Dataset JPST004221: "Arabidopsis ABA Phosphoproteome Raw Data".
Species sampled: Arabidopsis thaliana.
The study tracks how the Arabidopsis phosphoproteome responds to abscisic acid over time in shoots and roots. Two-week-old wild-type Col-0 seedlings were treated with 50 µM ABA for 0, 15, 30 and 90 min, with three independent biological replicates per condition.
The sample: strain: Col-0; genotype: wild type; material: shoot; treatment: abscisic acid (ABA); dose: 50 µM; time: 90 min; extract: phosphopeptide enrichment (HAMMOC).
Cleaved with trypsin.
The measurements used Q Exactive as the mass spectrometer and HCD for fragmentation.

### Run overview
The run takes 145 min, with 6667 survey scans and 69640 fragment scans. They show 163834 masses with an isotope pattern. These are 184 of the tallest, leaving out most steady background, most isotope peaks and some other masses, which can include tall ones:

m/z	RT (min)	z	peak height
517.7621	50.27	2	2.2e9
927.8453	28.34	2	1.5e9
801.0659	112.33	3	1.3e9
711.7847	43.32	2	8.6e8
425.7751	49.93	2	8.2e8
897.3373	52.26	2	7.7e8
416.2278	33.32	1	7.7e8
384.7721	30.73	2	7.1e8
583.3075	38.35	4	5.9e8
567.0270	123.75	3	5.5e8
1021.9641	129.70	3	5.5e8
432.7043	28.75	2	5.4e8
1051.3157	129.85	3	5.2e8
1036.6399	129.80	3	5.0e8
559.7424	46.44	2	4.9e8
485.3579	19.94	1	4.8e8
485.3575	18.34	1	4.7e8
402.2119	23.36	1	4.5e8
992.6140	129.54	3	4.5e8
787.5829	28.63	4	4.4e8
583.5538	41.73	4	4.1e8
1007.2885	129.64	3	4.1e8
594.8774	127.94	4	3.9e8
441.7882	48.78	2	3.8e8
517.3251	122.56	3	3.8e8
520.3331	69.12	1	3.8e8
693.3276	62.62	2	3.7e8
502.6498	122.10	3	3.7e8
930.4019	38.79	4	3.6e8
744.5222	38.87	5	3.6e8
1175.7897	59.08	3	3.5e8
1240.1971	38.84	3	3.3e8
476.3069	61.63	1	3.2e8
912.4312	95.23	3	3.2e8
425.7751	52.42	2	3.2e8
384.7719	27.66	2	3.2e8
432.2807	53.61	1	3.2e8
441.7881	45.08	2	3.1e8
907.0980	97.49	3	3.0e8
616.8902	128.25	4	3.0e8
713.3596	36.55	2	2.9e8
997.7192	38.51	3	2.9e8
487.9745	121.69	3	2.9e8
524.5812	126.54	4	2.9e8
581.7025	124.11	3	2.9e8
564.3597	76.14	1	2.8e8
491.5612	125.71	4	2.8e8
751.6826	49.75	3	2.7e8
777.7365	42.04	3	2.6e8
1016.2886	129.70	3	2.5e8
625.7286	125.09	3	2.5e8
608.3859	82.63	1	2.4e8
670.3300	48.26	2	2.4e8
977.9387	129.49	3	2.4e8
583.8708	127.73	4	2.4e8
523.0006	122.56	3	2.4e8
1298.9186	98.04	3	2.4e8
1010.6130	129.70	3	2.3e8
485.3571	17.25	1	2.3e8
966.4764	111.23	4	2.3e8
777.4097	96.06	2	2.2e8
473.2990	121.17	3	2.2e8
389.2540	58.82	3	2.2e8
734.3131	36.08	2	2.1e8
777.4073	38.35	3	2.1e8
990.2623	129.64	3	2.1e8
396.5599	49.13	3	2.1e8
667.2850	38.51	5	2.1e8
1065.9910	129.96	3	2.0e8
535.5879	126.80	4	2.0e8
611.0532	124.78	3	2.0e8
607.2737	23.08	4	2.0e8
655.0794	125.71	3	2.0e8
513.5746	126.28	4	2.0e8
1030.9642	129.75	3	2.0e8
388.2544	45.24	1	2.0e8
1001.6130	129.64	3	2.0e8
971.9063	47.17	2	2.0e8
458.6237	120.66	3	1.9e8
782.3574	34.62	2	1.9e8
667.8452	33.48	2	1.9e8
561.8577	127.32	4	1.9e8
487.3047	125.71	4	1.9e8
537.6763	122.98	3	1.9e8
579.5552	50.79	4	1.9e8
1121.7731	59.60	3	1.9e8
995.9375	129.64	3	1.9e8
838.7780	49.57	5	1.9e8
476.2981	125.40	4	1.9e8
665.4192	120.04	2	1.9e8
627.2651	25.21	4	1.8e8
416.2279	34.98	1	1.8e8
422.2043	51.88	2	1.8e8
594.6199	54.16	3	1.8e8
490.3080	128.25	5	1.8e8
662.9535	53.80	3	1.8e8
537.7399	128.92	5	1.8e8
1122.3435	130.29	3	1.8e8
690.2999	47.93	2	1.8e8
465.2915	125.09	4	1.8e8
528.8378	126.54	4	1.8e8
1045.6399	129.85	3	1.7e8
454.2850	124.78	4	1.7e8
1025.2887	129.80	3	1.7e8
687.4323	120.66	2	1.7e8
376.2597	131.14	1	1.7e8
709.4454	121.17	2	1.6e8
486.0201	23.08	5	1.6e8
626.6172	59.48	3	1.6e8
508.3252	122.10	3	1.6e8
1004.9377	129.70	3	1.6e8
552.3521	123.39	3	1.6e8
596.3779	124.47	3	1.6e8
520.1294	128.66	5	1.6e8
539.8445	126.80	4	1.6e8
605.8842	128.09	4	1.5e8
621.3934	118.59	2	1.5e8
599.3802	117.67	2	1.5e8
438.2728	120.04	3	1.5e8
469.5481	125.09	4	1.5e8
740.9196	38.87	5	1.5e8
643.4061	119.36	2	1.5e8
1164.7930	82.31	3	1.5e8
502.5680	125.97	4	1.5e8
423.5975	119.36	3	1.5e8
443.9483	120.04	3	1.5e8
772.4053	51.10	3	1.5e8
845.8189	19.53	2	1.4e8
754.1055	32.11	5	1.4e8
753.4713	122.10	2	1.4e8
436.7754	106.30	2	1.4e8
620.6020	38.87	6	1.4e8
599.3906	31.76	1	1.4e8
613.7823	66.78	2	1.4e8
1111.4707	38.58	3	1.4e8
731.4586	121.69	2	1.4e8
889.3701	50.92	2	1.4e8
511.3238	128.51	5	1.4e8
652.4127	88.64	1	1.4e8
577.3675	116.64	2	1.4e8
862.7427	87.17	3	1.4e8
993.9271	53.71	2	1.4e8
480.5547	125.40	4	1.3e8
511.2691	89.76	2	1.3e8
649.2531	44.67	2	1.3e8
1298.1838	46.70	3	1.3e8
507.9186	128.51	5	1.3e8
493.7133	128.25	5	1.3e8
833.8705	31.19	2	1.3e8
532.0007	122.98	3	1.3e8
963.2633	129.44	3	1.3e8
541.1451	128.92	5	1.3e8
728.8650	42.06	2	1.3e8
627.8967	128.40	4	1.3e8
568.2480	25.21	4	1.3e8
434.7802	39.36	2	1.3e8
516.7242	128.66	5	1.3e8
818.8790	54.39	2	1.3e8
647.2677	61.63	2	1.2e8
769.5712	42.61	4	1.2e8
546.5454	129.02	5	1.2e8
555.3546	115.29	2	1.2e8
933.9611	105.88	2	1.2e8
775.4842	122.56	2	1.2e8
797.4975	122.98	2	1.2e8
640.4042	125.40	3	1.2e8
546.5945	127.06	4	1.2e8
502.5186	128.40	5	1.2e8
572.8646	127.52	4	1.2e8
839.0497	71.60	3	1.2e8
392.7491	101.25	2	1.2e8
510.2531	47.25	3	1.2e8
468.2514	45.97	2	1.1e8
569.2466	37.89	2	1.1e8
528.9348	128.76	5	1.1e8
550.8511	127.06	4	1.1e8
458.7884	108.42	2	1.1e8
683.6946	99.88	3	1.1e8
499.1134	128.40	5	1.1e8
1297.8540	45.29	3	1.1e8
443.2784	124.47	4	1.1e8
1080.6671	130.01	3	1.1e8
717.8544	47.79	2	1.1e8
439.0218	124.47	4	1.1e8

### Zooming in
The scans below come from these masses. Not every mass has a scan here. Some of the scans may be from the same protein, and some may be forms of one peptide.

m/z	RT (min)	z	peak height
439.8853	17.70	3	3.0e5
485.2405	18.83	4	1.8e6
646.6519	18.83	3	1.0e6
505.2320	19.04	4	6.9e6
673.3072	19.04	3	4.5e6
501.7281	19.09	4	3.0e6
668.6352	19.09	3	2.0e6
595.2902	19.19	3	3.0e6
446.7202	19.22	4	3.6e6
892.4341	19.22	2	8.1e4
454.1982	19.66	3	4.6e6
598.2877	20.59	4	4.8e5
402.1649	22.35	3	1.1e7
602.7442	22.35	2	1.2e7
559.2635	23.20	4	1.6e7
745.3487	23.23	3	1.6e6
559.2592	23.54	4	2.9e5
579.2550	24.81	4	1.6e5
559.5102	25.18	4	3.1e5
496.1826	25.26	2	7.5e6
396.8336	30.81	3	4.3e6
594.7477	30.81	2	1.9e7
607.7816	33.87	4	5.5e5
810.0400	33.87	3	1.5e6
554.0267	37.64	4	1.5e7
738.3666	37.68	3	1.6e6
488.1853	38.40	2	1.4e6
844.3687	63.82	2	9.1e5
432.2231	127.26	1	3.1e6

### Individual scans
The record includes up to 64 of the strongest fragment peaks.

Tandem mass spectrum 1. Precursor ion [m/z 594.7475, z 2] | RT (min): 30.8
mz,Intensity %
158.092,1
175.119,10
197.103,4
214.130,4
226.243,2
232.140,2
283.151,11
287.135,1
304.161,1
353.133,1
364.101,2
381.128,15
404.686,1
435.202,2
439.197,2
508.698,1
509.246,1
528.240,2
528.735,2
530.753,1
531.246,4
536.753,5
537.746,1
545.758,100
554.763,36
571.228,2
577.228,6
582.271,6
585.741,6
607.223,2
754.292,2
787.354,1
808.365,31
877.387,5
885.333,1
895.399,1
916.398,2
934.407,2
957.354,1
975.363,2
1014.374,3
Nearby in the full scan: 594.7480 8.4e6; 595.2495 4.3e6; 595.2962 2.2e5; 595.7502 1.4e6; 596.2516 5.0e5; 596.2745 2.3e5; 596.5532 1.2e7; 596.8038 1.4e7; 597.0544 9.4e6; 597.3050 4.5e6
Proposed peptides: {"GRS(ph)PEFMER": "99%"}
Fragment assignments: 158.092 y1-NH3; 175.119 y1; 197.103 b2-NH3; 214.130 b2; 283.151 b3-H3PO4; 287.135 y2-NH3; 304.161 y2; 353.133 a3; 364.101 b3-NH3; 381.128 b3; 404.686 y6^2; 435.202 y3; 439.197 y7-H3PO4^2; 509.246 b5-H3PO4; 545.758 precursor-H3PO4^2; 582.271 y4; 585.741 precursor-H2O^2; 607.223 b5; 754.292 b6; 787.354 b7-H3PO4; 808.365 y6; 877.387 y7-H3PO4; 885.333 b7; 916.398 b8-H3PO4; 957.354 y7-H2O; 975.363 y7; 1014.374 b8

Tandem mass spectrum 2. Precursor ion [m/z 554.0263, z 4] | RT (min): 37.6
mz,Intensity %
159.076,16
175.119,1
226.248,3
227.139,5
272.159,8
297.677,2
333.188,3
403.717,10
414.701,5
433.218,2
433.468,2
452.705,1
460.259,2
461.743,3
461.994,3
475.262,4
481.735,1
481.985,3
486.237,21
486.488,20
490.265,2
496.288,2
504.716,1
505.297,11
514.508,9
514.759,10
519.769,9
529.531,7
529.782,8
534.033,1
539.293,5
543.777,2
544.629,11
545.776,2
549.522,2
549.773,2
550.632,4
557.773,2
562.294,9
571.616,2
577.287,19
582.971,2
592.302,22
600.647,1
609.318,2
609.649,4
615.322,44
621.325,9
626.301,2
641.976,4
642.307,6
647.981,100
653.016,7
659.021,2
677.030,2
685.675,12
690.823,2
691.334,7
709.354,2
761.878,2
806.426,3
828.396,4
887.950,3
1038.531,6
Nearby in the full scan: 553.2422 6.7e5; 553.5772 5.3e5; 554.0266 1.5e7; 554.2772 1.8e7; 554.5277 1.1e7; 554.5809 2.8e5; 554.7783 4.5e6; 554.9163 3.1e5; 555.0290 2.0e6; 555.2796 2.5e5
Proposed peptides: {"SAIPDTRPRT(ph)PIHESAATGR": "75%", "SAIPDT(ph)RPRTPIHESAATGR": "25%"}
Fragment assignments, assuming the first: 159.076 b2; 175.119 y1; 272.159 b3; 333.188 y3; 414.701 y8^2; 475.262 y5; 486.237 y17^4; 486.488 y17^4 iso1; 514.508 y18^4; 514.759 y18^4 iso1; 519.769 y10^2; 529.531 precursor-H3PO4^4; 529.782 precursor-H3PO4^4 iso1; 539.293 b10-H3PO4^2; 549.522 precursor-H2O^4; 549.773 precursor-NH3^4; 562.294 y6; 577.287 y15^3; 647.981 y17^3; 685.675 y18^3; 691.334 y7; 709.354 y19^3; 761.878 b13^2; 828.396 y8; 1038.531 y10

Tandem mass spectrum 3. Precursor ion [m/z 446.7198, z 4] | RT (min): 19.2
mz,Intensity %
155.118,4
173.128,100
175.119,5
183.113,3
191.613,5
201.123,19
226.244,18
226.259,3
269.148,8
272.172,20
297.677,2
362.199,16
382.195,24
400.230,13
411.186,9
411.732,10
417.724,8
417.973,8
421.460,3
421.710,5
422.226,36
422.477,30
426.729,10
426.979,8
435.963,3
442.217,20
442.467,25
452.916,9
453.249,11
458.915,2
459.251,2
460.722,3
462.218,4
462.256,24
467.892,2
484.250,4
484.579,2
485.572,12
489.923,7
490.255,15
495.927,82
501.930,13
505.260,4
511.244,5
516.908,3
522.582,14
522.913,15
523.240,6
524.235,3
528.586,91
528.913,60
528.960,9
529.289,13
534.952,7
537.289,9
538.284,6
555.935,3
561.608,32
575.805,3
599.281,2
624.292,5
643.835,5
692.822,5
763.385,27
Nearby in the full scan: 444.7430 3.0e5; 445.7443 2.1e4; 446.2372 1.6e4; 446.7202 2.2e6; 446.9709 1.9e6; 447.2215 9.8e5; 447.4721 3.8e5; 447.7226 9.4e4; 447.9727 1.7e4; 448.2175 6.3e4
Proposed peptides: {"TVET(ph)RPRTPEHQPR": "65%", "TVETRPRT(ph)PEHQPR": "25%", "T(ph)VETRPRTPEHQPR": "5%"}
Fragment assignments, assuming the first: 173.128 a2; 175.119 y1; 183.113 b2-H2O; 201.123 b2; 269.148 y4^2; 272.172 y2; 382.195 y6^2; 400.230 y3; 411.732 b7-H3PO4^2; 421.460 y13^4; 421.710 y13^4 iso1; 422.226 precursor-H3PO4^4; 422.477 precursor-H3PO4^4 iso1; 442.217 precursor-H2O^4; 442.467 precursor-NH3^4; 460.722 b7^2; 462.218 b11^3; 462.256 b8-H3PO4^2; 484.250 int. RTPE; 485.572 y11^3; 511.244 b8^2; 528.586 y12^3; 537.289 y4; 561.608 y13^3; 624.292 b10^2; 643.835 b11-H3PO4^2; 692.822 b11^2; 763.385 y6

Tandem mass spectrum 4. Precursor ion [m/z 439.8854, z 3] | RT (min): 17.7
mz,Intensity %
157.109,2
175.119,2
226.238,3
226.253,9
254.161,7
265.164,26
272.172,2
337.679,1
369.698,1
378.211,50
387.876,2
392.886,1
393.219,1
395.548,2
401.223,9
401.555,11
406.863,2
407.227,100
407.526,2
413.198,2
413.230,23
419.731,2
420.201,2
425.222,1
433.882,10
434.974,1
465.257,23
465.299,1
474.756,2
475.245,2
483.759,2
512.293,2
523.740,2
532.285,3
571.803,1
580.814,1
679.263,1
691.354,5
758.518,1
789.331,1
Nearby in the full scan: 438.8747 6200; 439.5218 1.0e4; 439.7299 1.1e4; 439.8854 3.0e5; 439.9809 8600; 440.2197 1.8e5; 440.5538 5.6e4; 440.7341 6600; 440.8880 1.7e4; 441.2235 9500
Proposed peptides: {"RPQT(ph)PETRPR": "99%"}
Fragment assignments: 157.109 y1-H2O; 175.119 y1; 254.161 b2; 265.164 y4^2; 272.172 y2; 369.698 y6-NH3^2; 378.211 y6^2; 407.227 precursor-H3PO4^3; 419.731 y7-H3PO4^2; 433.882 precursor-H2O^3; 465.257 b4-H3PO4; 474.756 b8-H3PO4^2; 483.759 y8-H3PO4^2; 512.293 y4-NH3; 523.740 b8^2; 532.285 y9-H3PO4^2; 691.354 b6-H3PO4; 789.331 b6

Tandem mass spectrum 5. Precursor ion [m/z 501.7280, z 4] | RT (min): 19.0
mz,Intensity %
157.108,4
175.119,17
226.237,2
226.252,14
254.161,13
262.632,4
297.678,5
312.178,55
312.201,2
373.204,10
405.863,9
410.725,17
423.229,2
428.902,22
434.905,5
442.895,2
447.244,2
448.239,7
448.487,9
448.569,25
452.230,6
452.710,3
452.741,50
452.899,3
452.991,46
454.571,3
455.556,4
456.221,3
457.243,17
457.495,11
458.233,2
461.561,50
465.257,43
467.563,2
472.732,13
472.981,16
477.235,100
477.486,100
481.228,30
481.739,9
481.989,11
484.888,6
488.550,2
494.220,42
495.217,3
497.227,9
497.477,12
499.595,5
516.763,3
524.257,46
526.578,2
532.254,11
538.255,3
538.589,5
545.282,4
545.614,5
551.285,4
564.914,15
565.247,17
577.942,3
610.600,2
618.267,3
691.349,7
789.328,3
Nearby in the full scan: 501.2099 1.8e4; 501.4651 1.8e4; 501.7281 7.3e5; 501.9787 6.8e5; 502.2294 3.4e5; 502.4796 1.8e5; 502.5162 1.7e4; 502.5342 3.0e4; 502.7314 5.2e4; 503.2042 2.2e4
Relative to scan 4, the neutral mass is about 686.25 Da heavier. The peaks in common include scan 4's b2, b6 and y1.
Proposed peptides: {"RPQT(ph)PETRPRT(ph)PDHR": "90%", "RPQT(ph)PET(ph)RPRTPDHR": "5%"}
Fragment assignments, assuming the first: 157.108 y1-H2O; 175.119 y1; 254.161 b2; 262.632 y4^2; 312.178 y2; 405.863 y9^3; 465.257 b4-H3PO4; 477.235 precursor-H3PO4^4; 477.486 precursor-H3PO4^4 iso1; 481.228 y11^3; 494.220 b11^3; 497.227 precursor-H2O^4; 497.477 precursor-NH3^4; 524.257 y4; 564.914 b13^3; 565.247 b13^3 iso1; 610.600 b14^3; 691.349 b6-H3PO4; 789.328 b6

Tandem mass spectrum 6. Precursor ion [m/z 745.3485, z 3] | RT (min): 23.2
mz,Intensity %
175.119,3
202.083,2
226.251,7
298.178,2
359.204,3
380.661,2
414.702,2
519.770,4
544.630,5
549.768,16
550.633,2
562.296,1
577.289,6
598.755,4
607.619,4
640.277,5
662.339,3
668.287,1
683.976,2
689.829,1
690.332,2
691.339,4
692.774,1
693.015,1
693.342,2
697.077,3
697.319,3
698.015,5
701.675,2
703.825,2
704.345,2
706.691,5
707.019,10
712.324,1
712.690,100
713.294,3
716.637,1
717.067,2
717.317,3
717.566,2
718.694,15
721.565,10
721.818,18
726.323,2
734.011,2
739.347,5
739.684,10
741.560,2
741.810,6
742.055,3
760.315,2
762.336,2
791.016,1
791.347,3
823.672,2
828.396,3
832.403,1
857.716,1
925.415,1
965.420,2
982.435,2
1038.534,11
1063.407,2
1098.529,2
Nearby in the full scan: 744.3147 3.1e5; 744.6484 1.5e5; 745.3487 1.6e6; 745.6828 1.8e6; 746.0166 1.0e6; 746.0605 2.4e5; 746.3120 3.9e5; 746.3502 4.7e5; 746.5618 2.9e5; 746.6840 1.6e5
Proposed peptides: {"SNTSDTRPRT(ph)PIHESAATGR": "85%"}
Fragment assignments: 175.119 y1; 202.083 b2; 414.702 y8^2; 519.770 y10^2; 549.768 b10-H3PO4^2; 562.296 y6; 598.755 b10^2; 691.339 y7; 703.825 b12^2; 712.690 precursor-H3PO4^3; 739.347 precursor-H2O^3; 739.684 precursor-H2O^3 iso1; 762.336 b7; 828.396 y8; 1038.534 y10; 1098.529 b10-H3PO4

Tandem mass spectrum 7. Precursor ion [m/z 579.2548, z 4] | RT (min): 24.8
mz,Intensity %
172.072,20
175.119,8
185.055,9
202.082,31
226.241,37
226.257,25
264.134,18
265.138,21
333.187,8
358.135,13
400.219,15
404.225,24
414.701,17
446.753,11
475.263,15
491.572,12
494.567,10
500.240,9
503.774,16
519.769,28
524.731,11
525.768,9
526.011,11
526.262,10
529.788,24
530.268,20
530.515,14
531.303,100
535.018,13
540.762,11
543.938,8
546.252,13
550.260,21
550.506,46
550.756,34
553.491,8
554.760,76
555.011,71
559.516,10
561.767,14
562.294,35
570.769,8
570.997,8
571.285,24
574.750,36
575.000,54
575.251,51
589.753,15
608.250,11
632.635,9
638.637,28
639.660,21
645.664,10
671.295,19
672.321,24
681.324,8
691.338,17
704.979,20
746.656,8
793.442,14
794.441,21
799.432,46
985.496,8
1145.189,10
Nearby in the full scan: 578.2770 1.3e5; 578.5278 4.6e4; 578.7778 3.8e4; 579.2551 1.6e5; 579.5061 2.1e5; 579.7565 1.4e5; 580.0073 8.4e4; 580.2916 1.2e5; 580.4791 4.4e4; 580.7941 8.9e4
Proposed peptides: {"SNTS(ph)DTRPRT(ph)PIHESAATGR": "30%", "SNT(ph)S(ph)DTRPRTPIHESAATGR": "20%", "SNT(ph)SDTRPRT(ph)PIHESAATGR": "15%", "SNTS(ph)DT(ph)RPRTPIHESAATGR": "10%"}
Fragment assignments, assuming the first: 175.119 y1; 185.055 b2-NH3; 202.082 b2; 333.187 y3; 404.225 y4; 414.701 y8^2; 475.263 y5; 491.572 y13^3; 519.769 y10^2; 554.760 precursor-H3PO4^4; 555.011 precursor-H3PO4^4 iso1; 562.294 y6; 574.750 precursor-H2O^4; 575.000 precursor-NH3^4; 575.251 precursor-NH3^4 iso1; 589.753 b10-H3PO4^2; 671.295 y17^3; 691.338 y7; 704.979 y18^3

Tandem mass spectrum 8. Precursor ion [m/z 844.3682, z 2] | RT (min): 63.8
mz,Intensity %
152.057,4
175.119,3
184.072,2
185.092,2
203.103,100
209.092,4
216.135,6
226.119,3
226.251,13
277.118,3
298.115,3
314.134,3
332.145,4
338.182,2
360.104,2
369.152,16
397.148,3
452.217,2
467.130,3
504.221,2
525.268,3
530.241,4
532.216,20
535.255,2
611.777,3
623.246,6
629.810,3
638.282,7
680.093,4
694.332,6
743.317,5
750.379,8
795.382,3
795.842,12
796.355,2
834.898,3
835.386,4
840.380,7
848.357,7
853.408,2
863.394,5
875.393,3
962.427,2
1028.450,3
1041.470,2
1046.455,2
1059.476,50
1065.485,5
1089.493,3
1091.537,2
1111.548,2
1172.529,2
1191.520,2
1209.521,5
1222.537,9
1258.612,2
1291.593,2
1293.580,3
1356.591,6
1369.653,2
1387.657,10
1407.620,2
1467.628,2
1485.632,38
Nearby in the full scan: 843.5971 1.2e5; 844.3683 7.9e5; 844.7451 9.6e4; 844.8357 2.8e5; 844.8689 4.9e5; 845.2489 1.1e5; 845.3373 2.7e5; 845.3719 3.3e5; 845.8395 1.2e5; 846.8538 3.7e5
Proposed peptides: {"SKT(ph)PEPQPTYFEPS": "90%", "S(ph)KTPEPQPTYFEPS": "5%"}
Fragment assignments, assuming the first: 185.092 y2-H2O; 203.103 y2; 216.135 b2; 226.119 int. PQ; 277.118 int. FE; 314.134 y3-H2O; 332.145 y3; 369.152 a3; 397.148 b3; 452.217 int. PEPQ; 525.268 b5-H3PO4; 623.246 b5; 629.810 b11-H3PO4^2; 638.282 int. PTYFE; 694.332 b12-H3PO4^2; 750.379 b7-H3PO4; 795.382 precursor-H3PO4^2; 840.380 y7; 848.357 b7; 1028.450 b9-H2O; 1046.455 b9; 1065.485 y9; 1111.548 b10-H3PO4; 1191.520 b10-H2O; 1209.521 b10; 1258.612 b11-H3PO4; 1291.593 y11; 1356.591 b11; 1387.657 b12-H3PO4; 1467.628 b12-H2O; 1485.632 b12

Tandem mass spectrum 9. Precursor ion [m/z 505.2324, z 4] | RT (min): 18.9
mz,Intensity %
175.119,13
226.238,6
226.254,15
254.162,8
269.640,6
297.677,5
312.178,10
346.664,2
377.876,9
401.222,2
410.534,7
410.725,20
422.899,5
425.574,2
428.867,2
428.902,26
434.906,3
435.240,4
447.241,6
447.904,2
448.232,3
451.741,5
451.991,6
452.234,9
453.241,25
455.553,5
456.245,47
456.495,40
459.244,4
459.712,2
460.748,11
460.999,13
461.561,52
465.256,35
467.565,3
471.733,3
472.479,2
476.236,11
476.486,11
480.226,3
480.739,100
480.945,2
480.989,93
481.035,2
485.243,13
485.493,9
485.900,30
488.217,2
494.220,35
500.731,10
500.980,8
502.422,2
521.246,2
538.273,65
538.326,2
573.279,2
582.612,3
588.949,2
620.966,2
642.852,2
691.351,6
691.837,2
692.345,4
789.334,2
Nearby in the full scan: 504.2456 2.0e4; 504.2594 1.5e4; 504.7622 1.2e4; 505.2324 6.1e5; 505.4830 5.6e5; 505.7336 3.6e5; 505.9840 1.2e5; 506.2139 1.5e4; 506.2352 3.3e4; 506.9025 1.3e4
Relative to scan 4, the neutral mass is about 700.27 Da heavier. The peaks in common include scan 4's b2, b6 and y1.
Proposed peptides: {"RPQT(ph)PETRPRT(ph)PEHR": "80%", "RPQT(ph)PET(ph)RPRTPEHR": "5%"}
Fragment assignments, assuming the first: 175.119 y1; 254.162 b2; 269.640 y4^2; 312.178 y2; 410.534 y9^3; 465.256 b4-H3PO4; 480.739 precursor-H3PO4^4; 480.989 precursor-H3PO4^4 iso1; 485.900 y11^3; 494.220 b11^3; 500.731 precursor-H2O^4; 500.980 precursor-NH3^4; 521.246 y4-NH3; 538.273 y4; 691.351 b6-H3PO4; 691.837 b11-H3PO4^2; 789.334 b6

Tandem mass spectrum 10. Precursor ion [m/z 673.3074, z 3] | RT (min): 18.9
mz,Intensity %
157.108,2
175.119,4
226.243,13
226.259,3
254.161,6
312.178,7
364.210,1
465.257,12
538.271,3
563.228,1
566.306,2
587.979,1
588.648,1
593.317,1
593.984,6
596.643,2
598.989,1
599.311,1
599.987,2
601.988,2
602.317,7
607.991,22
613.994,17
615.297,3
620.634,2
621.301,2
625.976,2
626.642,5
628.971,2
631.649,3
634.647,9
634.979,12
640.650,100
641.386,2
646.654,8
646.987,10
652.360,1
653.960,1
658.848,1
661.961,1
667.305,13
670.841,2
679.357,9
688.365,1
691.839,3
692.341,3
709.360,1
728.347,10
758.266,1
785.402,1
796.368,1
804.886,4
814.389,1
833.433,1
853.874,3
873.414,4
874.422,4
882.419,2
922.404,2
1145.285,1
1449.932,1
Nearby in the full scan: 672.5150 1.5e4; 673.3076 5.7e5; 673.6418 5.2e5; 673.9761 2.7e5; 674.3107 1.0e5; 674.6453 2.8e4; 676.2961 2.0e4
Compared with scan 4, this peptide measures about 700.27 Da heavier. Shared peaks include that scan's b2 and y1. Moved by the same mass, divided by the ion's charge: scan 4's y4^2 to 615.297 (y9^2 here), y6^2 to 728.347 (y11^2 here).
Proposed peptides: {"RPQT(ph)PETRPRT(ph)PEHR": "90%", "RPQT(ph)PET(ph)RPRTPEHR": "5%"}
Fragment assignments, assuming the first: 157.108 y1-H2O; 175.119 y1; 254.161 b2; 312.178 y2; 364.210 b3-H2O; 465.257 b4-H3PO4; 538.271 y4; 563.228 b4; 566.306 y9-H3PO4^2; 615.297 y9^2; 640.650 precursor-H3PO4^3; 667.305 precursor-H2O^3; 679.357 y11-H3PO4^2; 691.839 b11-H3PO4^2; 692.341 b11-H3PO4^2 iso1; 728.347 y11^2; 804.886 b13-H3PO4^2; 853.874 b13^2; 873.414 b14-H3PO4^2; 882.419 y14-H3PO4^2; 922.404 b14^2

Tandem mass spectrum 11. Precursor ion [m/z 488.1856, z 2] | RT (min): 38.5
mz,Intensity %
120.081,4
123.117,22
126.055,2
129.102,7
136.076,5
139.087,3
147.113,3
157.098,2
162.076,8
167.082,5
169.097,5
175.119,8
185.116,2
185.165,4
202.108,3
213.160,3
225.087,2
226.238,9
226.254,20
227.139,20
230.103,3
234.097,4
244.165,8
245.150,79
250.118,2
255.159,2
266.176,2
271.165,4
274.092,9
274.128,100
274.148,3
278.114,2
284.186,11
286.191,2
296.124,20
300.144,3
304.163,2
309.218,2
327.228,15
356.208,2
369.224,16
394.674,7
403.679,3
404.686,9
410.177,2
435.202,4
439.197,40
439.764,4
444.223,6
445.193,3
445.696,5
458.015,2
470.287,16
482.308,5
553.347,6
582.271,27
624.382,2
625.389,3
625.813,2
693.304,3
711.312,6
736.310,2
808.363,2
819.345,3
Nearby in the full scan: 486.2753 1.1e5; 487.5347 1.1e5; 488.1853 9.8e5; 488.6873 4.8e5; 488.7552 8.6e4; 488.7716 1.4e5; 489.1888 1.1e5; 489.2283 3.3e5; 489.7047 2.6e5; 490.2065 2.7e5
Against scan 1, this peptide measures about 213.12 Da lighter. Shared peaks include scan 1's y1, y2, y3, y4, y6 and y6^2.
Proposed peptides: {"S(ph)PEFMER": "99%"}
Fragment assignments: 120.081 immonium F; 167.082 b2-H3PO4; 175.119 y1; 296.124 b3-H3PO4; 304.163 y2; 404.686 y6^2; 435.202 y3; 439.197 precursor-H3PO4^2; 582.271 y4; 693.304 y5-H2O; 711.312 y5; 808.363 y6

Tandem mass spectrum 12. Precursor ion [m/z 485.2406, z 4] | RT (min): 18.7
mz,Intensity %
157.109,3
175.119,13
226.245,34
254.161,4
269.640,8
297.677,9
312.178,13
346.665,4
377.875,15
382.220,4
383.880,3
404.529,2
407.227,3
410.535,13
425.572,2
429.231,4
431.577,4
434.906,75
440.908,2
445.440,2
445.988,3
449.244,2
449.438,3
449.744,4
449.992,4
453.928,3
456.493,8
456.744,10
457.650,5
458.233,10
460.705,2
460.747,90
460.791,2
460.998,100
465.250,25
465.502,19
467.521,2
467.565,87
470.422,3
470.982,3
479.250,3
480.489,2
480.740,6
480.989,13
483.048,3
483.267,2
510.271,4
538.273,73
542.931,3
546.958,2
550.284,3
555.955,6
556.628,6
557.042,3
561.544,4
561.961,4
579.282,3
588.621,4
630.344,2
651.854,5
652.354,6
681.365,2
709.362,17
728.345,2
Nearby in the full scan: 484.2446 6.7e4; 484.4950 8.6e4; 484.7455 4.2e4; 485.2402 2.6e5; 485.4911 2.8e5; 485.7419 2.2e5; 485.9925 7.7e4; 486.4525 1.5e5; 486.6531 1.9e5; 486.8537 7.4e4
Relative to scan 10, this peptide measures about 79.97 Da lighter. Recurring here: that scan's b2, y1, y2, y4 and y11^2. Shifted by that mass: scan 10's b4 to 483.267.
Proposed peptides: {"RPQTPETRPRT(ph)PEHR": "90%"}
Fragment assignments: 157.109 y1-H2O; 175.119 y1; 254.161 b2; 269.640 y4^2; 312.178 y2; 382.220 b3; 407.227 b10^3; 410.535 y9^3; 460.747 precursor-H3PO4^4; 460.998 precursor-H3PO4^4 iso1; 467.565 b11^3; 480.740 precursor-H2O^4; 480.989 precursor-NH3^4; 483.267 b4; 538.273 y4; 542.931 b13^3; 588.621 b14^3; 651.854 b11-H3PO4^2; 652.354 b11-H3PO4^2 iso1; 681.365 a6; 709.362 b6; 728.345 y11^2

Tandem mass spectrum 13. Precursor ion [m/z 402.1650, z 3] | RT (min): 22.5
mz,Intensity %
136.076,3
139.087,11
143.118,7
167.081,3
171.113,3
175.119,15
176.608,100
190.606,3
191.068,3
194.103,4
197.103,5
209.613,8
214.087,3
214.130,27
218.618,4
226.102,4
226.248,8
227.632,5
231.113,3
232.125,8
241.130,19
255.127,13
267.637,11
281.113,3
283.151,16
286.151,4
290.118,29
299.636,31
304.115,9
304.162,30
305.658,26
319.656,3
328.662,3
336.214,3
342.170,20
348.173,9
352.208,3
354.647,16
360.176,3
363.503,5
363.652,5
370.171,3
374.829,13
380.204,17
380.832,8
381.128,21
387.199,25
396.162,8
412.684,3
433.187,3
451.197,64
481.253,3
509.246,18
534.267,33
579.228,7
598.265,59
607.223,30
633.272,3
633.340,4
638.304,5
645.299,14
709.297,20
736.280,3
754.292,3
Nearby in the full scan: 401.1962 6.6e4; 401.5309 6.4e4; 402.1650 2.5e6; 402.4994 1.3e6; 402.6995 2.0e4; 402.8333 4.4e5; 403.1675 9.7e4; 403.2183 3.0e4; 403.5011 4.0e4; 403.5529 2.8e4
Against scan 1, this peptide measures about 15.99 Da heavier. Recurring here: scan 1's b2, b3, b5, b6, y1 and y2. Shifted by that mass, divided by the ion's charge: that scan's y3 to 451.197, y4 to 598.265, y6^2 to 412.684.
Proposed peptides: {"GRS(ph)PEFM(ox)ER": "99%"}
Fragment assignments: 175.119 y1; 190.606 b4-H3PO4^2; 191.068 b3^2; 194.103 y3-CH4SO^2; 197.103 b2-NH3; 214.130 b2; 226.102 y3^2; 255.127 b5-H3PO4^2; 267.637 y4-CH4SO^2; 283.151 b3-H3PO4; 286.151 y2-H2O; 299.636 y4^2; 304.115 b5^2; 304.162 y2; 328.662 b6-H3PO4^2; 380.204 b4-H3PO4; 380.832 precursor-CH4SO^3; 381.128 b3; 387.199 y3-CH4SO; 396.162 precursor-H2O^3; 412.684 y6^2; 433.187 y3-H2O; 451.197 y3; 509.246 b5-H3PO4; 534.267 y4-CH4SO; 579.228 a5; 598.265 y4; 607.223 b5; 709.297 y5-H2O; 736.280 b6-H2O; 754.292 b6

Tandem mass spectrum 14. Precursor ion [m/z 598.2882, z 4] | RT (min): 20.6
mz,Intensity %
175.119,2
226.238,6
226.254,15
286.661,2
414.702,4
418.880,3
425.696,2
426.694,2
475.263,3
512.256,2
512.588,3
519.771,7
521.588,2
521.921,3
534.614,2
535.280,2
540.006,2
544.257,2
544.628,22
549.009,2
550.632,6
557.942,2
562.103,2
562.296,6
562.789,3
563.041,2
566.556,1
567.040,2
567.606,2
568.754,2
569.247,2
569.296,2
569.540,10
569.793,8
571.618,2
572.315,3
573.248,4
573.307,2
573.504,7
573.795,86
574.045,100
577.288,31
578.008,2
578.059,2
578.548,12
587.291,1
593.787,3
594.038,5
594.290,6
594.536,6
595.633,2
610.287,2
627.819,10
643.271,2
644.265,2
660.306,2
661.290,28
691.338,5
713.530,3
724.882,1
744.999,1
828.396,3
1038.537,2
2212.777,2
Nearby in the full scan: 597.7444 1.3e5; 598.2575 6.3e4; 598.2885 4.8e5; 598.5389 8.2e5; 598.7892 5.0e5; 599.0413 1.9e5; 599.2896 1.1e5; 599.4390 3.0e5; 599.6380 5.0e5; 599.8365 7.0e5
Against scan 6, the neutral mass is about 156.10 Da heavier. Shared peaks include scan 6's y1, y6, y7, y8, y8^2, y10 and y10^2.
Proposed peptides: {"RSNTSDTRPRT(ph)PIHESAATGR": "75%", "RSNTSDT(ph)RPRTPIHESAATGR": "15%"}
Fragment assignments, assuming the first: 175.119 y1; 414.702 y8^2; 475.263 y5; 519.771 y10^2; 521.588 b13^3; 521.921 b13^3 iso1; 562.296 y6; 573.795 precursor-H3PO4^4; 574.045 precursor-H3PO4^4 iso1; 577.288 y15^3; 593.787 precursor-H2O^4; 594.038 precursor-NH3^4; 594.290 precursor-NH3^4 iso1; 594.536 precursor-NH3^4 iso2; 627.819 b11-H3PO4^2; 644.265 b6-NH3; 661.290 b6; 691.338 y7; 828.396 y8; 1038.537 y10

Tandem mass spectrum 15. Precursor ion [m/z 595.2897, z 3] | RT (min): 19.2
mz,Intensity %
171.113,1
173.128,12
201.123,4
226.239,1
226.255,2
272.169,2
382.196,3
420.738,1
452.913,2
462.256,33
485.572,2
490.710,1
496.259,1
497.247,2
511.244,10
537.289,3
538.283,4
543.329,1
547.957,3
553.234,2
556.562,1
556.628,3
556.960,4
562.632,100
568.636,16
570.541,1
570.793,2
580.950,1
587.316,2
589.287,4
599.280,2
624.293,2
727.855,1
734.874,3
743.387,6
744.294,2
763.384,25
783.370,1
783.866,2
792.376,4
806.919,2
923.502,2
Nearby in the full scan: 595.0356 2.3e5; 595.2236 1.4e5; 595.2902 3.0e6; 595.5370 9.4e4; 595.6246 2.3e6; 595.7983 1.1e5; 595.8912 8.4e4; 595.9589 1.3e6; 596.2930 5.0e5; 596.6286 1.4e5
Proposed peptides: {"TVETRPRT(ph)PEHQPR": "99%"}
Fragment assignments: 173.128 a2; 201.123 b2; 272.169 y2; 382.196 y6^2; 420.738 b7^2; 462.256 b8-H3PO4^2; 485.572 y11^3; 511.244 b8^2; 537.289 y4; 562.632 precursor-H3PO4^3; 587.316 b5; 589.287 precursor-H2O^3; 599.280 y9^2; 624.293 b10^2; 727.855 y11^2; 743.387 y12-H3PO4^2; 763.384 y6; 783.370 y12-H2O^2; 783.866 y12-NH3^2; 792.376 y12^2; 923.502 b8-H3PO4

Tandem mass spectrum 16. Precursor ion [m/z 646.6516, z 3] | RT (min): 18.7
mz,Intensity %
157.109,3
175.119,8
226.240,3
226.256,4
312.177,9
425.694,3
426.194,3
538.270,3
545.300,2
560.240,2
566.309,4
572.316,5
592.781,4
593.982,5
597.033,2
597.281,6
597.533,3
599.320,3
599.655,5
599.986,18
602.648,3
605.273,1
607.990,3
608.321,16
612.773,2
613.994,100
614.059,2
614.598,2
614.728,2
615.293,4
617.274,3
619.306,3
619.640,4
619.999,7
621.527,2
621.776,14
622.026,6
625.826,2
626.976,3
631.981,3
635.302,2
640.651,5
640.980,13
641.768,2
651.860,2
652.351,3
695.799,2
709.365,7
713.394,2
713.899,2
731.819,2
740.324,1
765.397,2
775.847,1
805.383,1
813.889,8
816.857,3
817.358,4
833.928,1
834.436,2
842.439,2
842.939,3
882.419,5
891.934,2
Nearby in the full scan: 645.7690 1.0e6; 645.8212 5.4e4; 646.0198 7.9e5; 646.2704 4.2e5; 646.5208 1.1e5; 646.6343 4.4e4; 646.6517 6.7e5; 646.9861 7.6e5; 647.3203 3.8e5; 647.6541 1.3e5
Same neutral mass as scan 12, in a different charge state and at about the same time. Shared peaks include that scan's b6, y1, y2 and y4.
Proposed peptides: {"RPQTPETRPRT(ph)PEHR": "80%", "RPQTPET(ph)RPRTPEHR": "10%"}
Fragment assignments, assuming the first: 157.109 y1-H2O; 175.119 y1; 312.177 y2; 538.270 y4; 566.309 y9-H3PO4^2; 613.994 precursor-H3PO4^3; 615.293 y9^2; 640.651 precursor-H2O^3; 640.980 precursor-NH3^3; 651.860 b11-H3PO4^2; 709.365 b6; 805.383 b13-NH3^2; 813.889 b13^2; 842.439 y14-H3PO4^2; 842.939 y14-H3PO4^2 iso1; 882.419 b14^2

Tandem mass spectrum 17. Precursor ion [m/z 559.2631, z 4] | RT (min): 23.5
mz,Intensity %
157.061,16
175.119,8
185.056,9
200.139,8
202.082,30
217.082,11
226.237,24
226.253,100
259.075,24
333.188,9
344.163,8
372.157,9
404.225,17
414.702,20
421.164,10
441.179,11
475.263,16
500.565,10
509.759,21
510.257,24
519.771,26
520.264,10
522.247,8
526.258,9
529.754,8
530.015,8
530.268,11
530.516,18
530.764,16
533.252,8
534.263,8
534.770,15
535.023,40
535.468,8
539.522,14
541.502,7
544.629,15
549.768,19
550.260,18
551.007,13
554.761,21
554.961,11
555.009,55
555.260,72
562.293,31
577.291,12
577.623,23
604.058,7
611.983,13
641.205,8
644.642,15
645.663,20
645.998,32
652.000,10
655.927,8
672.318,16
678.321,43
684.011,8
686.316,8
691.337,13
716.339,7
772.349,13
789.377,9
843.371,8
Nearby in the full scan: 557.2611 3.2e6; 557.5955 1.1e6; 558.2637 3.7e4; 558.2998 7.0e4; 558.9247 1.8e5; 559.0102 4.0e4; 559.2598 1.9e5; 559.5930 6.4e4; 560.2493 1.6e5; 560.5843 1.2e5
Proposed peptides: {"SNTS(ph)DTRPRTPIHESAATGR": "40%", "SNTSDTRPRT(ph)PIHESAATGR": "30%", "SNT(ph)SDTRPRTPIHESAATGR": "20%", "SNTSDT(ph)RPRTPIHESAATGR": "10%"}
Fragment assignments, assuming the first: 175.119 y1; 185.056 b2-NH3; 202.082 b2; 333.188 y3; 404.225 y4; 414.702 y8^2; 475.263 y5; 519.771 y10^2; 534.770 precursor-H3PO4^4; 549.768 b10-H3PO4^2; 554.761 precursor-H2O^4; 555.009 precursor-NH3^4; 555.260 precursor-NH3^4 iso1; 562.293 y6; 644.642 y17^3; 678.321 y18^3; 691.337 y7; 716.339 y19^3; 772.349 b13^2

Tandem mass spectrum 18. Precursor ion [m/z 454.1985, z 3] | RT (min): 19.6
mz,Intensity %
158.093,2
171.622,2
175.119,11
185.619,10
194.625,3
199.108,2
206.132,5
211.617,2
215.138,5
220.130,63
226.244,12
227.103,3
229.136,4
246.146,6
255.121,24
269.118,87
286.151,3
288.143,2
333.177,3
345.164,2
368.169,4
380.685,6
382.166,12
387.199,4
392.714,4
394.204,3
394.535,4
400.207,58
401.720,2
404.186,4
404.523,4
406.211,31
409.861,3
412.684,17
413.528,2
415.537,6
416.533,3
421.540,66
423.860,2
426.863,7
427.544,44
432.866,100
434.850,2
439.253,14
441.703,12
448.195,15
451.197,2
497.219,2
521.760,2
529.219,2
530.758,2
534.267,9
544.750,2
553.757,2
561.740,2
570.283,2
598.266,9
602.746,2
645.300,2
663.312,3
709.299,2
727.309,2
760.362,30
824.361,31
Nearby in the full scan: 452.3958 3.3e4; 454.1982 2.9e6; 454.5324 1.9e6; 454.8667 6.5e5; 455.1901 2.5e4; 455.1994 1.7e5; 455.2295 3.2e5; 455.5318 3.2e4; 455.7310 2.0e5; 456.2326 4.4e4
Relative to scan 13, the neutral mass is about 156.10 Da heavier. Recurring here: that scan's y1, y3, y4 and y6^2. Shifted by that mass, divided by the ion's charge: that scan's b3^2 to 269.118 (b4^2 here), b5^2 to 382.166 (b6^2 here).
Proposed peptides: {"RGRS(ph)PEFM(ox)ER": "99%"}
Fragment assignments: 158.093 y1-NH3; 175.119 y1; 185.619 b3^2; 199.108 int. PE-CO; 220.130 b4-H3PO4^2; 227.103 int. PE; 269.118 b4^2; 286.151 y2-H2O; 333.177 b6-H3PO4^2; 380.685 y6-CH4SO^2; 382.166 b6^2; 387.199 y3-CH4SO; 412.684 y6^2; 421.540 precursor-H3PO4^3; 432.866 precursor-CH4SO^3; 439.253 b4-H3PO4; 448.195 precursor-H2O^3; 451.197 y3; 529.219 b8^2; 534.267 y4-CH4SO; 544.750 b9-H3PO4^2; 553.757 y9-H3PO4^2; 598.266 y4; 602.746 y9^2; 663.312 y5-CH4SO; 709.299 y5-H2O; 727.309 y5; 760.362 y6-CH4SO; 824.361 y6

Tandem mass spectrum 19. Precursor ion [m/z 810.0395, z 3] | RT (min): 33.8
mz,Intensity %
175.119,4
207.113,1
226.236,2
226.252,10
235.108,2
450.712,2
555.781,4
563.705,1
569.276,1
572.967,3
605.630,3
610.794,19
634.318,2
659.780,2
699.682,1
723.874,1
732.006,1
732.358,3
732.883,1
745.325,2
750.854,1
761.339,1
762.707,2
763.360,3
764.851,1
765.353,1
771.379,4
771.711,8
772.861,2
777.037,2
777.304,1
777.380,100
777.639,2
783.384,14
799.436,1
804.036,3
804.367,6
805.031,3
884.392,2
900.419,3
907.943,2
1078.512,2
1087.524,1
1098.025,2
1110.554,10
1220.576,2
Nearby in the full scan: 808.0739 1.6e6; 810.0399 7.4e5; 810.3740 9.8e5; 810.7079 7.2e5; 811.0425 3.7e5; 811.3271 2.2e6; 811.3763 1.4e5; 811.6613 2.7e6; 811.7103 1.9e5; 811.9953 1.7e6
Proposed peptides: {"YATYDNRPRT(ph)PIHESAATER": "90%"}
Fragment assignments: 175.119 y1; 207.113 a2; 235.108 b2; 450.712 y8^2; 555.781 y10^2; 569.276 b9^2; 610.794 b10-H3PO4^2; 634.318 y6; 659.780 b10^2; 723.874 y13-H3PO4^2; 732.006 y18^3; 763.360 y7; 764.851 b12^2; 765.353 b12^2 iso1; 772.861 y13^2; 777.380 precursor-H3PO4^3; 804.036 precursor-H2O^3; 804.367 precursor-NH3^3; 884.392 b7; 900.419 y8; 907.943 y15^2; 1078.512 b19-H3PO4^2; 1110.554 y10; 1220.576 b10-H3PO4

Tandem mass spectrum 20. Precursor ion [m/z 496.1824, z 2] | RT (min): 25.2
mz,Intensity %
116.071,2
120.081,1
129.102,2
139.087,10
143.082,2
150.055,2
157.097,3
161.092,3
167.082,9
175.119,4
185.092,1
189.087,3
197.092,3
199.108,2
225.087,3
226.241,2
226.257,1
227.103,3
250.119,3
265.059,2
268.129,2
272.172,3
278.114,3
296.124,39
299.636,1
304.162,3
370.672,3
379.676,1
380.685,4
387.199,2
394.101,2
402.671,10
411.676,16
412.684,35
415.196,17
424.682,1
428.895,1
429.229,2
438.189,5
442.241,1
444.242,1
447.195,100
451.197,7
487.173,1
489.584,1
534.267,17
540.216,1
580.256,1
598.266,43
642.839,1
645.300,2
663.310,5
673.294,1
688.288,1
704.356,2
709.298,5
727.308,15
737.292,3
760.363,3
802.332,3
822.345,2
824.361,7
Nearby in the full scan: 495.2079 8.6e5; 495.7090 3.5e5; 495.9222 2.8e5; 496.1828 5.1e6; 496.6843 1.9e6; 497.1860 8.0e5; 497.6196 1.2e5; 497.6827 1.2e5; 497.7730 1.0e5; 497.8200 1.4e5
Compared with scan 11, the neutral mass is about 15.99 Da heavier. Shared peaks include scan 11's y1 and y2. Shifted by that mass, divided by the ion's charge: that scan's y3 to 451.197, y4 to 598.266, y5 to 727.308, y6 to 824.361, y6^2 to 412.684.
Proposed peptides: {"S(ph)PEFM(ox)ER": "99%"}
Fragment assignments: 120.081 immonium F; 167.082 b2-H3PO4; 175.119 y1; 199.108 int. PE-CO; 227.103 int. PE; 265.059 b2; 296.124 b3-H3PO4; 299.636 y4^2; 304.162 y2; 380.685 y6-CH4SO^2; 387.199 y3-CH4SO; 394.101 b3; 412.684 y6^2; 447.195 precursor-H3PO4^2; 451.197 y3; 487.173 precursor-H2O^2; 534.267 y4-CH4SO; 580.256 y4-H2O; 598.266 y4; 663.310 y5-CH4SO; 709.298 y5-H2O; 727.308 y5; 760.363 y6-CH4SO; 824.361 y6

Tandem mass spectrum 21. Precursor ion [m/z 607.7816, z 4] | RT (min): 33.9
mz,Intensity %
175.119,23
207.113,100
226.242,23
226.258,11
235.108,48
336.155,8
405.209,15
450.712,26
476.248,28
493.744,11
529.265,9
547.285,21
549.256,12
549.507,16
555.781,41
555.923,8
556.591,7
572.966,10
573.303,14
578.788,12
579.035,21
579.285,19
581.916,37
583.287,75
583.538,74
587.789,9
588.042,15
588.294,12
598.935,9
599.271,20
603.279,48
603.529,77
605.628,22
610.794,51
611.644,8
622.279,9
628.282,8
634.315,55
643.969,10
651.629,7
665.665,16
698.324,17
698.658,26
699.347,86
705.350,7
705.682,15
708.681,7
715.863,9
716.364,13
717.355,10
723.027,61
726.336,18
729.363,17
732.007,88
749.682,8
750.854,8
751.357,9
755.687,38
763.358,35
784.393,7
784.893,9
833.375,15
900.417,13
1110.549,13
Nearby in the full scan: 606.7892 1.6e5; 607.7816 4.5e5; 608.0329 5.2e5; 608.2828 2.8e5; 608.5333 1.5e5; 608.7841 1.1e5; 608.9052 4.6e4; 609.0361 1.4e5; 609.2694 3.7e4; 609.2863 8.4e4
Same neutral mass as scan 19, at another charge and at about the same time. The peaks in common include that scan's y1, y6, y7, y8, y8^2, y10, y10^2 and y18^3.
Proposed peptides: {"YATYDNRPRT(ph)PIHESAATER": "85%", "YAT(ph)YDNRPRTPIHESAATER": "10%"}
Fragment assignments, assuming the first: 175.119 y1; 207.113 a2; 235.108 b2; 336.155 b3; 405.209 y3; 450.712 y8^2; 476.248 y4; 547.285 y5; 549.256 y18^4; 549.507 y18^4 iso1; 555.781 y10^2; 555.923 b13^3; 583.287 precursor-H3PO4^4; 583.538 precursor-H3PO4^4 iso1; 598.935 b14^3; 603.279 precursor-H2O^4; 603.529 precursor-NH3^4; 605.628 y15^3; 610.794 b10-H3PO4^2; 634.315 y6; 643.969 y16^3; 651.629 b16^3; 698.324 y17^3; 698.658 y17^3 iso1; 715.863 b12-H3PO4^2; 716.364 b12-H3PO4^2 iso1; 732.007 y18^3; 755.687 y19^3; 763.358 y7; 784.393 b13-H3PO4^2; 784.893 b13-H3PO4^2 iso1; 833.375 b13^2; 900.417 y8; 1110.549 y10

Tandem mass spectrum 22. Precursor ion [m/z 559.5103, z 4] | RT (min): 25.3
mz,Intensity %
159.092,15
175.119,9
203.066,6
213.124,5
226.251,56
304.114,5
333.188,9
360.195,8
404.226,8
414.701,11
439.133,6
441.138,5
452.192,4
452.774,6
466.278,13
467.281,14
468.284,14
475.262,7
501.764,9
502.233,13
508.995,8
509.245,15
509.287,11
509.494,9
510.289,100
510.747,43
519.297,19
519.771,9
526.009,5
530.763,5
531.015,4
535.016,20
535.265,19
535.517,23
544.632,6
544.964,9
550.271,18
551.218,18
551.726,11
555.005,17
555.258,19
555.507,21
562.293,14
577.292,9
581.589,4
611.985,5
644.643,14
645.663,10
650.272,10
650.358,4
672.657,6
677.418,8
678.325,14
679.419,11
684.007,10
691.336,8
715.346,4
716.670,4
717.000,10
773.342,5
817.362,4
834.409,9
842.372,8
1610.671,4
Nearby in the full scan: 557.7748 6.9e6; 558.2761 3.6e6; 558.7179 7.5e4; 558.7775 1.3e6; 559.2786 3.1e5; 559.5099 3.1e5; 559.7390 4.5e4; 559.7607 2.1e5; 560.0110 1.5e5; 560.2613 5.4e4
Compared with scan 6, the neutral mass is about 0.99 Da heavier. Shared peaks include that scan's y1, y6, y7, y8^2 and y10^2.
Proposed peptides: {"S(ph)N(deam)TSDTRPRTPIHESAATGR": "75%", "S(ph)NTSDTRPRTPIHESAATGR via the M+1 peak": "5%"}
Fragment assignments, assuming the first: 175.119 y1; 333.188 y3; 404.226 y4; 414.701 y8^2; 475.262 y5; 519.771 y10^2; 535.016 precursor-H3PO4^4; 535.265 precursor-H3PO4^4 iso1; 535.517 precursor-H3PO4^4 iso2; 555.005 precursor-H2O^4; 555.258 precursor-H2O^4 iso1; 555.507 precursor-H2O^4 iso2; 562.293 y6; 691.336 y7

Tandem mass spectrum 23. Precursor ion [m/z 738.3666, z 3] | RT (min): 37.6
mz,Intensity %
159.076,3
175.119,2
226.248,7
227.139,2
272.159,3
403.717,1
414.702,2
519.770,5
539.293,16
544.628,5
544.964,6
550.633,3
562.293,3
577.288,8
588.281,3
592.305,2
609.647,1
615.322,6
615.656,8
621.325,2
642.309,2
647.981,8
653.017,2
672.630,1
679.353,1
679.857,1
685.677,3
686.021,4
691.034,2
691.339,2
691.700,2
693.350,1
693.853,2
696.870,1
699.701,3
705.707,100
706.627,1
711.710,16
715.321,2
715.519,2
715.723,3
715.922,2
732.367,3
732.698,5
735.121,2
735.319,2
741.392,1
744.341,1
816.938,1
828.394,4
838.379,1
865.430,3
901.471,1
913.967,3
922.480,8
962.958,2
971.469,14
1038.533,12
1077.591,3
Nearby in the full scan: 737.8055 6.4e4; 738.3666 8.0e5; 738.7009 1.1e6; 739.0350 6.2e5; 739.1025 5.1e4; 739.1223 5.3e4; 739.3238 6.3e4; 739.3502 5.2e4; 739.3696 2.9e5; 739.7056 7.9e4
Proposed peptides: {"SAIPDTRPRT(ph)PIHESAATGR": "80%", "SAIPDT(ph)RPRTPIHESAATGR": "10%"}
Fragment assignments, assuming the first: 159.076 b2; 175.119 y1; 272.159 b3; 414.702 y8^2; 519.770 y10^2; 539.293 b10-H3PO4^2; 562.293 y6; 588.281 b10^2; 647.981 y17^3; 685.677 y18^3; 691.339 y7; 693.350 b12^2; 693.853 b12^2 iso1; 705.707 precursor-H3PO4^3; 732.367 precursor-H2O^3; 732.698 precursor-NH3^3; 741.392 b7; 828.394 y8; 865.430 y15^2; 922.480 y17-H3PO4^2; 962.958 y17-NH3^2; 971.469 y17^2; 1038.533 y10

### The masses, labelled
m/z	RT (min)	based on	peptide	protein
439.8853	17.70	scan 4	RPQT(ph)PETRPR	pEARLI 4
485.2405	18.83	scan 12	RPQTPETRPRT(ph)PEHR	pEARLI 4
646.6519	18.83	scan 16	RPQTPETRPRT(ph)PEHR (site uncertain)	pEARLI 4
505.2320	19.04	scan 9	RPQT(ph)PETRPRT(ph)PEHR (site uncertain)	pEARLI 4
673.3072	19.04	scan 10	RPQT(ph)PETRPRT(ph)PEHR (site uncertain)	pEARLI 4
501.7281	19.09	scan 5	RPQT(ph)PETRPRT(ph)PDHR (site uncertain)	pEARLI 4
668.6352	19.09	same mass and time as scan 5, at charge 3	RPQT(ph)PETRPRT(ph)PDHR (site uncertain)	pEARLI 4
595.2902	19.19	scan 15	TVETRPRT(ph)PEHQPR	pEARLI 4
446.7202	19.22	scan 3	TVET(ph)RPRTPEHQPR (site uncertain)	pEARLI 4
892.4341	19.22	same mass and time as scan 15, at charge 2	TVETRPRT(ph)PEHQPR	pEARLI 4
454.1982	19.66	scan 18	RGRS(ph)PEFM(ox)ER	pEARLI 4
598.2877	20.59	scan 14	RSNTSDTRPRT(ph)PIHESAATGR (site uncertain)	pEARLI 4
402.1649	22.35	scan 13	GRS(ph)PEFM(ox)ER	pEARLI 4
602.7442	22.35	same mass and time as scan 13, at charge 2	GRS(ph)PEFM(ox)ER	pEARLI 4
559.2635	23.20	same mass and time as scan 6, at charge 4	SNTSDTRPRT(ph)PIHESAATGR	pEARLI 4
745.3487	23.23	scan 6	SNTSDTRPRT(ph)PIHESAATGR	pEARLI 4
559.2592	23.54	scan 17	SNTS(ph)DTRPRTPIHESAATGR (site uncertain)	pEARLI 4
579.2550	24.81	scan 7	SNTS(ph)DTRPRT(ph)PIHESAATGR (only a guess)	pEARLI 4, if the peptide is right
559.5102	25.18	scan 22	S(ph)N(deam)TSDTRPRTPIHESAATGR (uncertain)	pEARLI 4, if the peptide is right
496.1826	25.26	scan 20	S(ph)PEFM(ox)ER	pEARLI 4
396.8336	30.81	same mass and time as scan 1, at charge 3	GRS(ph)PEFMER	pEARLI 4
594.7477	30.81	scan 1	GRS(ph)PEFMER	pEARLI 4
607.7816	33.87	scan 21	YATYDNRPRT(ph)PIHESAATER (site uncertain)	pEARLI 4
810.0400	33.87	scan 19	YATYDNRPRT(ph)PIHESAATER	pEARLI 4
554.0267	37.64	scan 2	SAIPDTRPRT(ph)PIHESAATGR (site uncertain)	pEARLI 4
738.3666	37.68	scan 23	SAIPDTRPRT(ph)PIHESAATGR (site uncertain)	pEARLI 4
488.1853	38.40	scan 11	S(ph)PEFMER	pEARLI 4
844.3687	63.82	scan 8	SKT(ph)PEPQPTYFEPS (site uncertain)	pEARLI 4
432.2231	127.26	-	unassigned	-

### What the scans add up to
- Scans 1, 2, 3, 4, 5, 6, 8, 9, 10, 11, 12, 13, 14, 15, 16, 17, 18, 19, 20, 21 and 23: 12 peptides of PEARLI 4 protein (pEARLI 4, Q39177). These scans cover residues 194-284, 299-308, 314-327 and 365-378 of its 766 residues. Scans 7 and 22 may belong here too.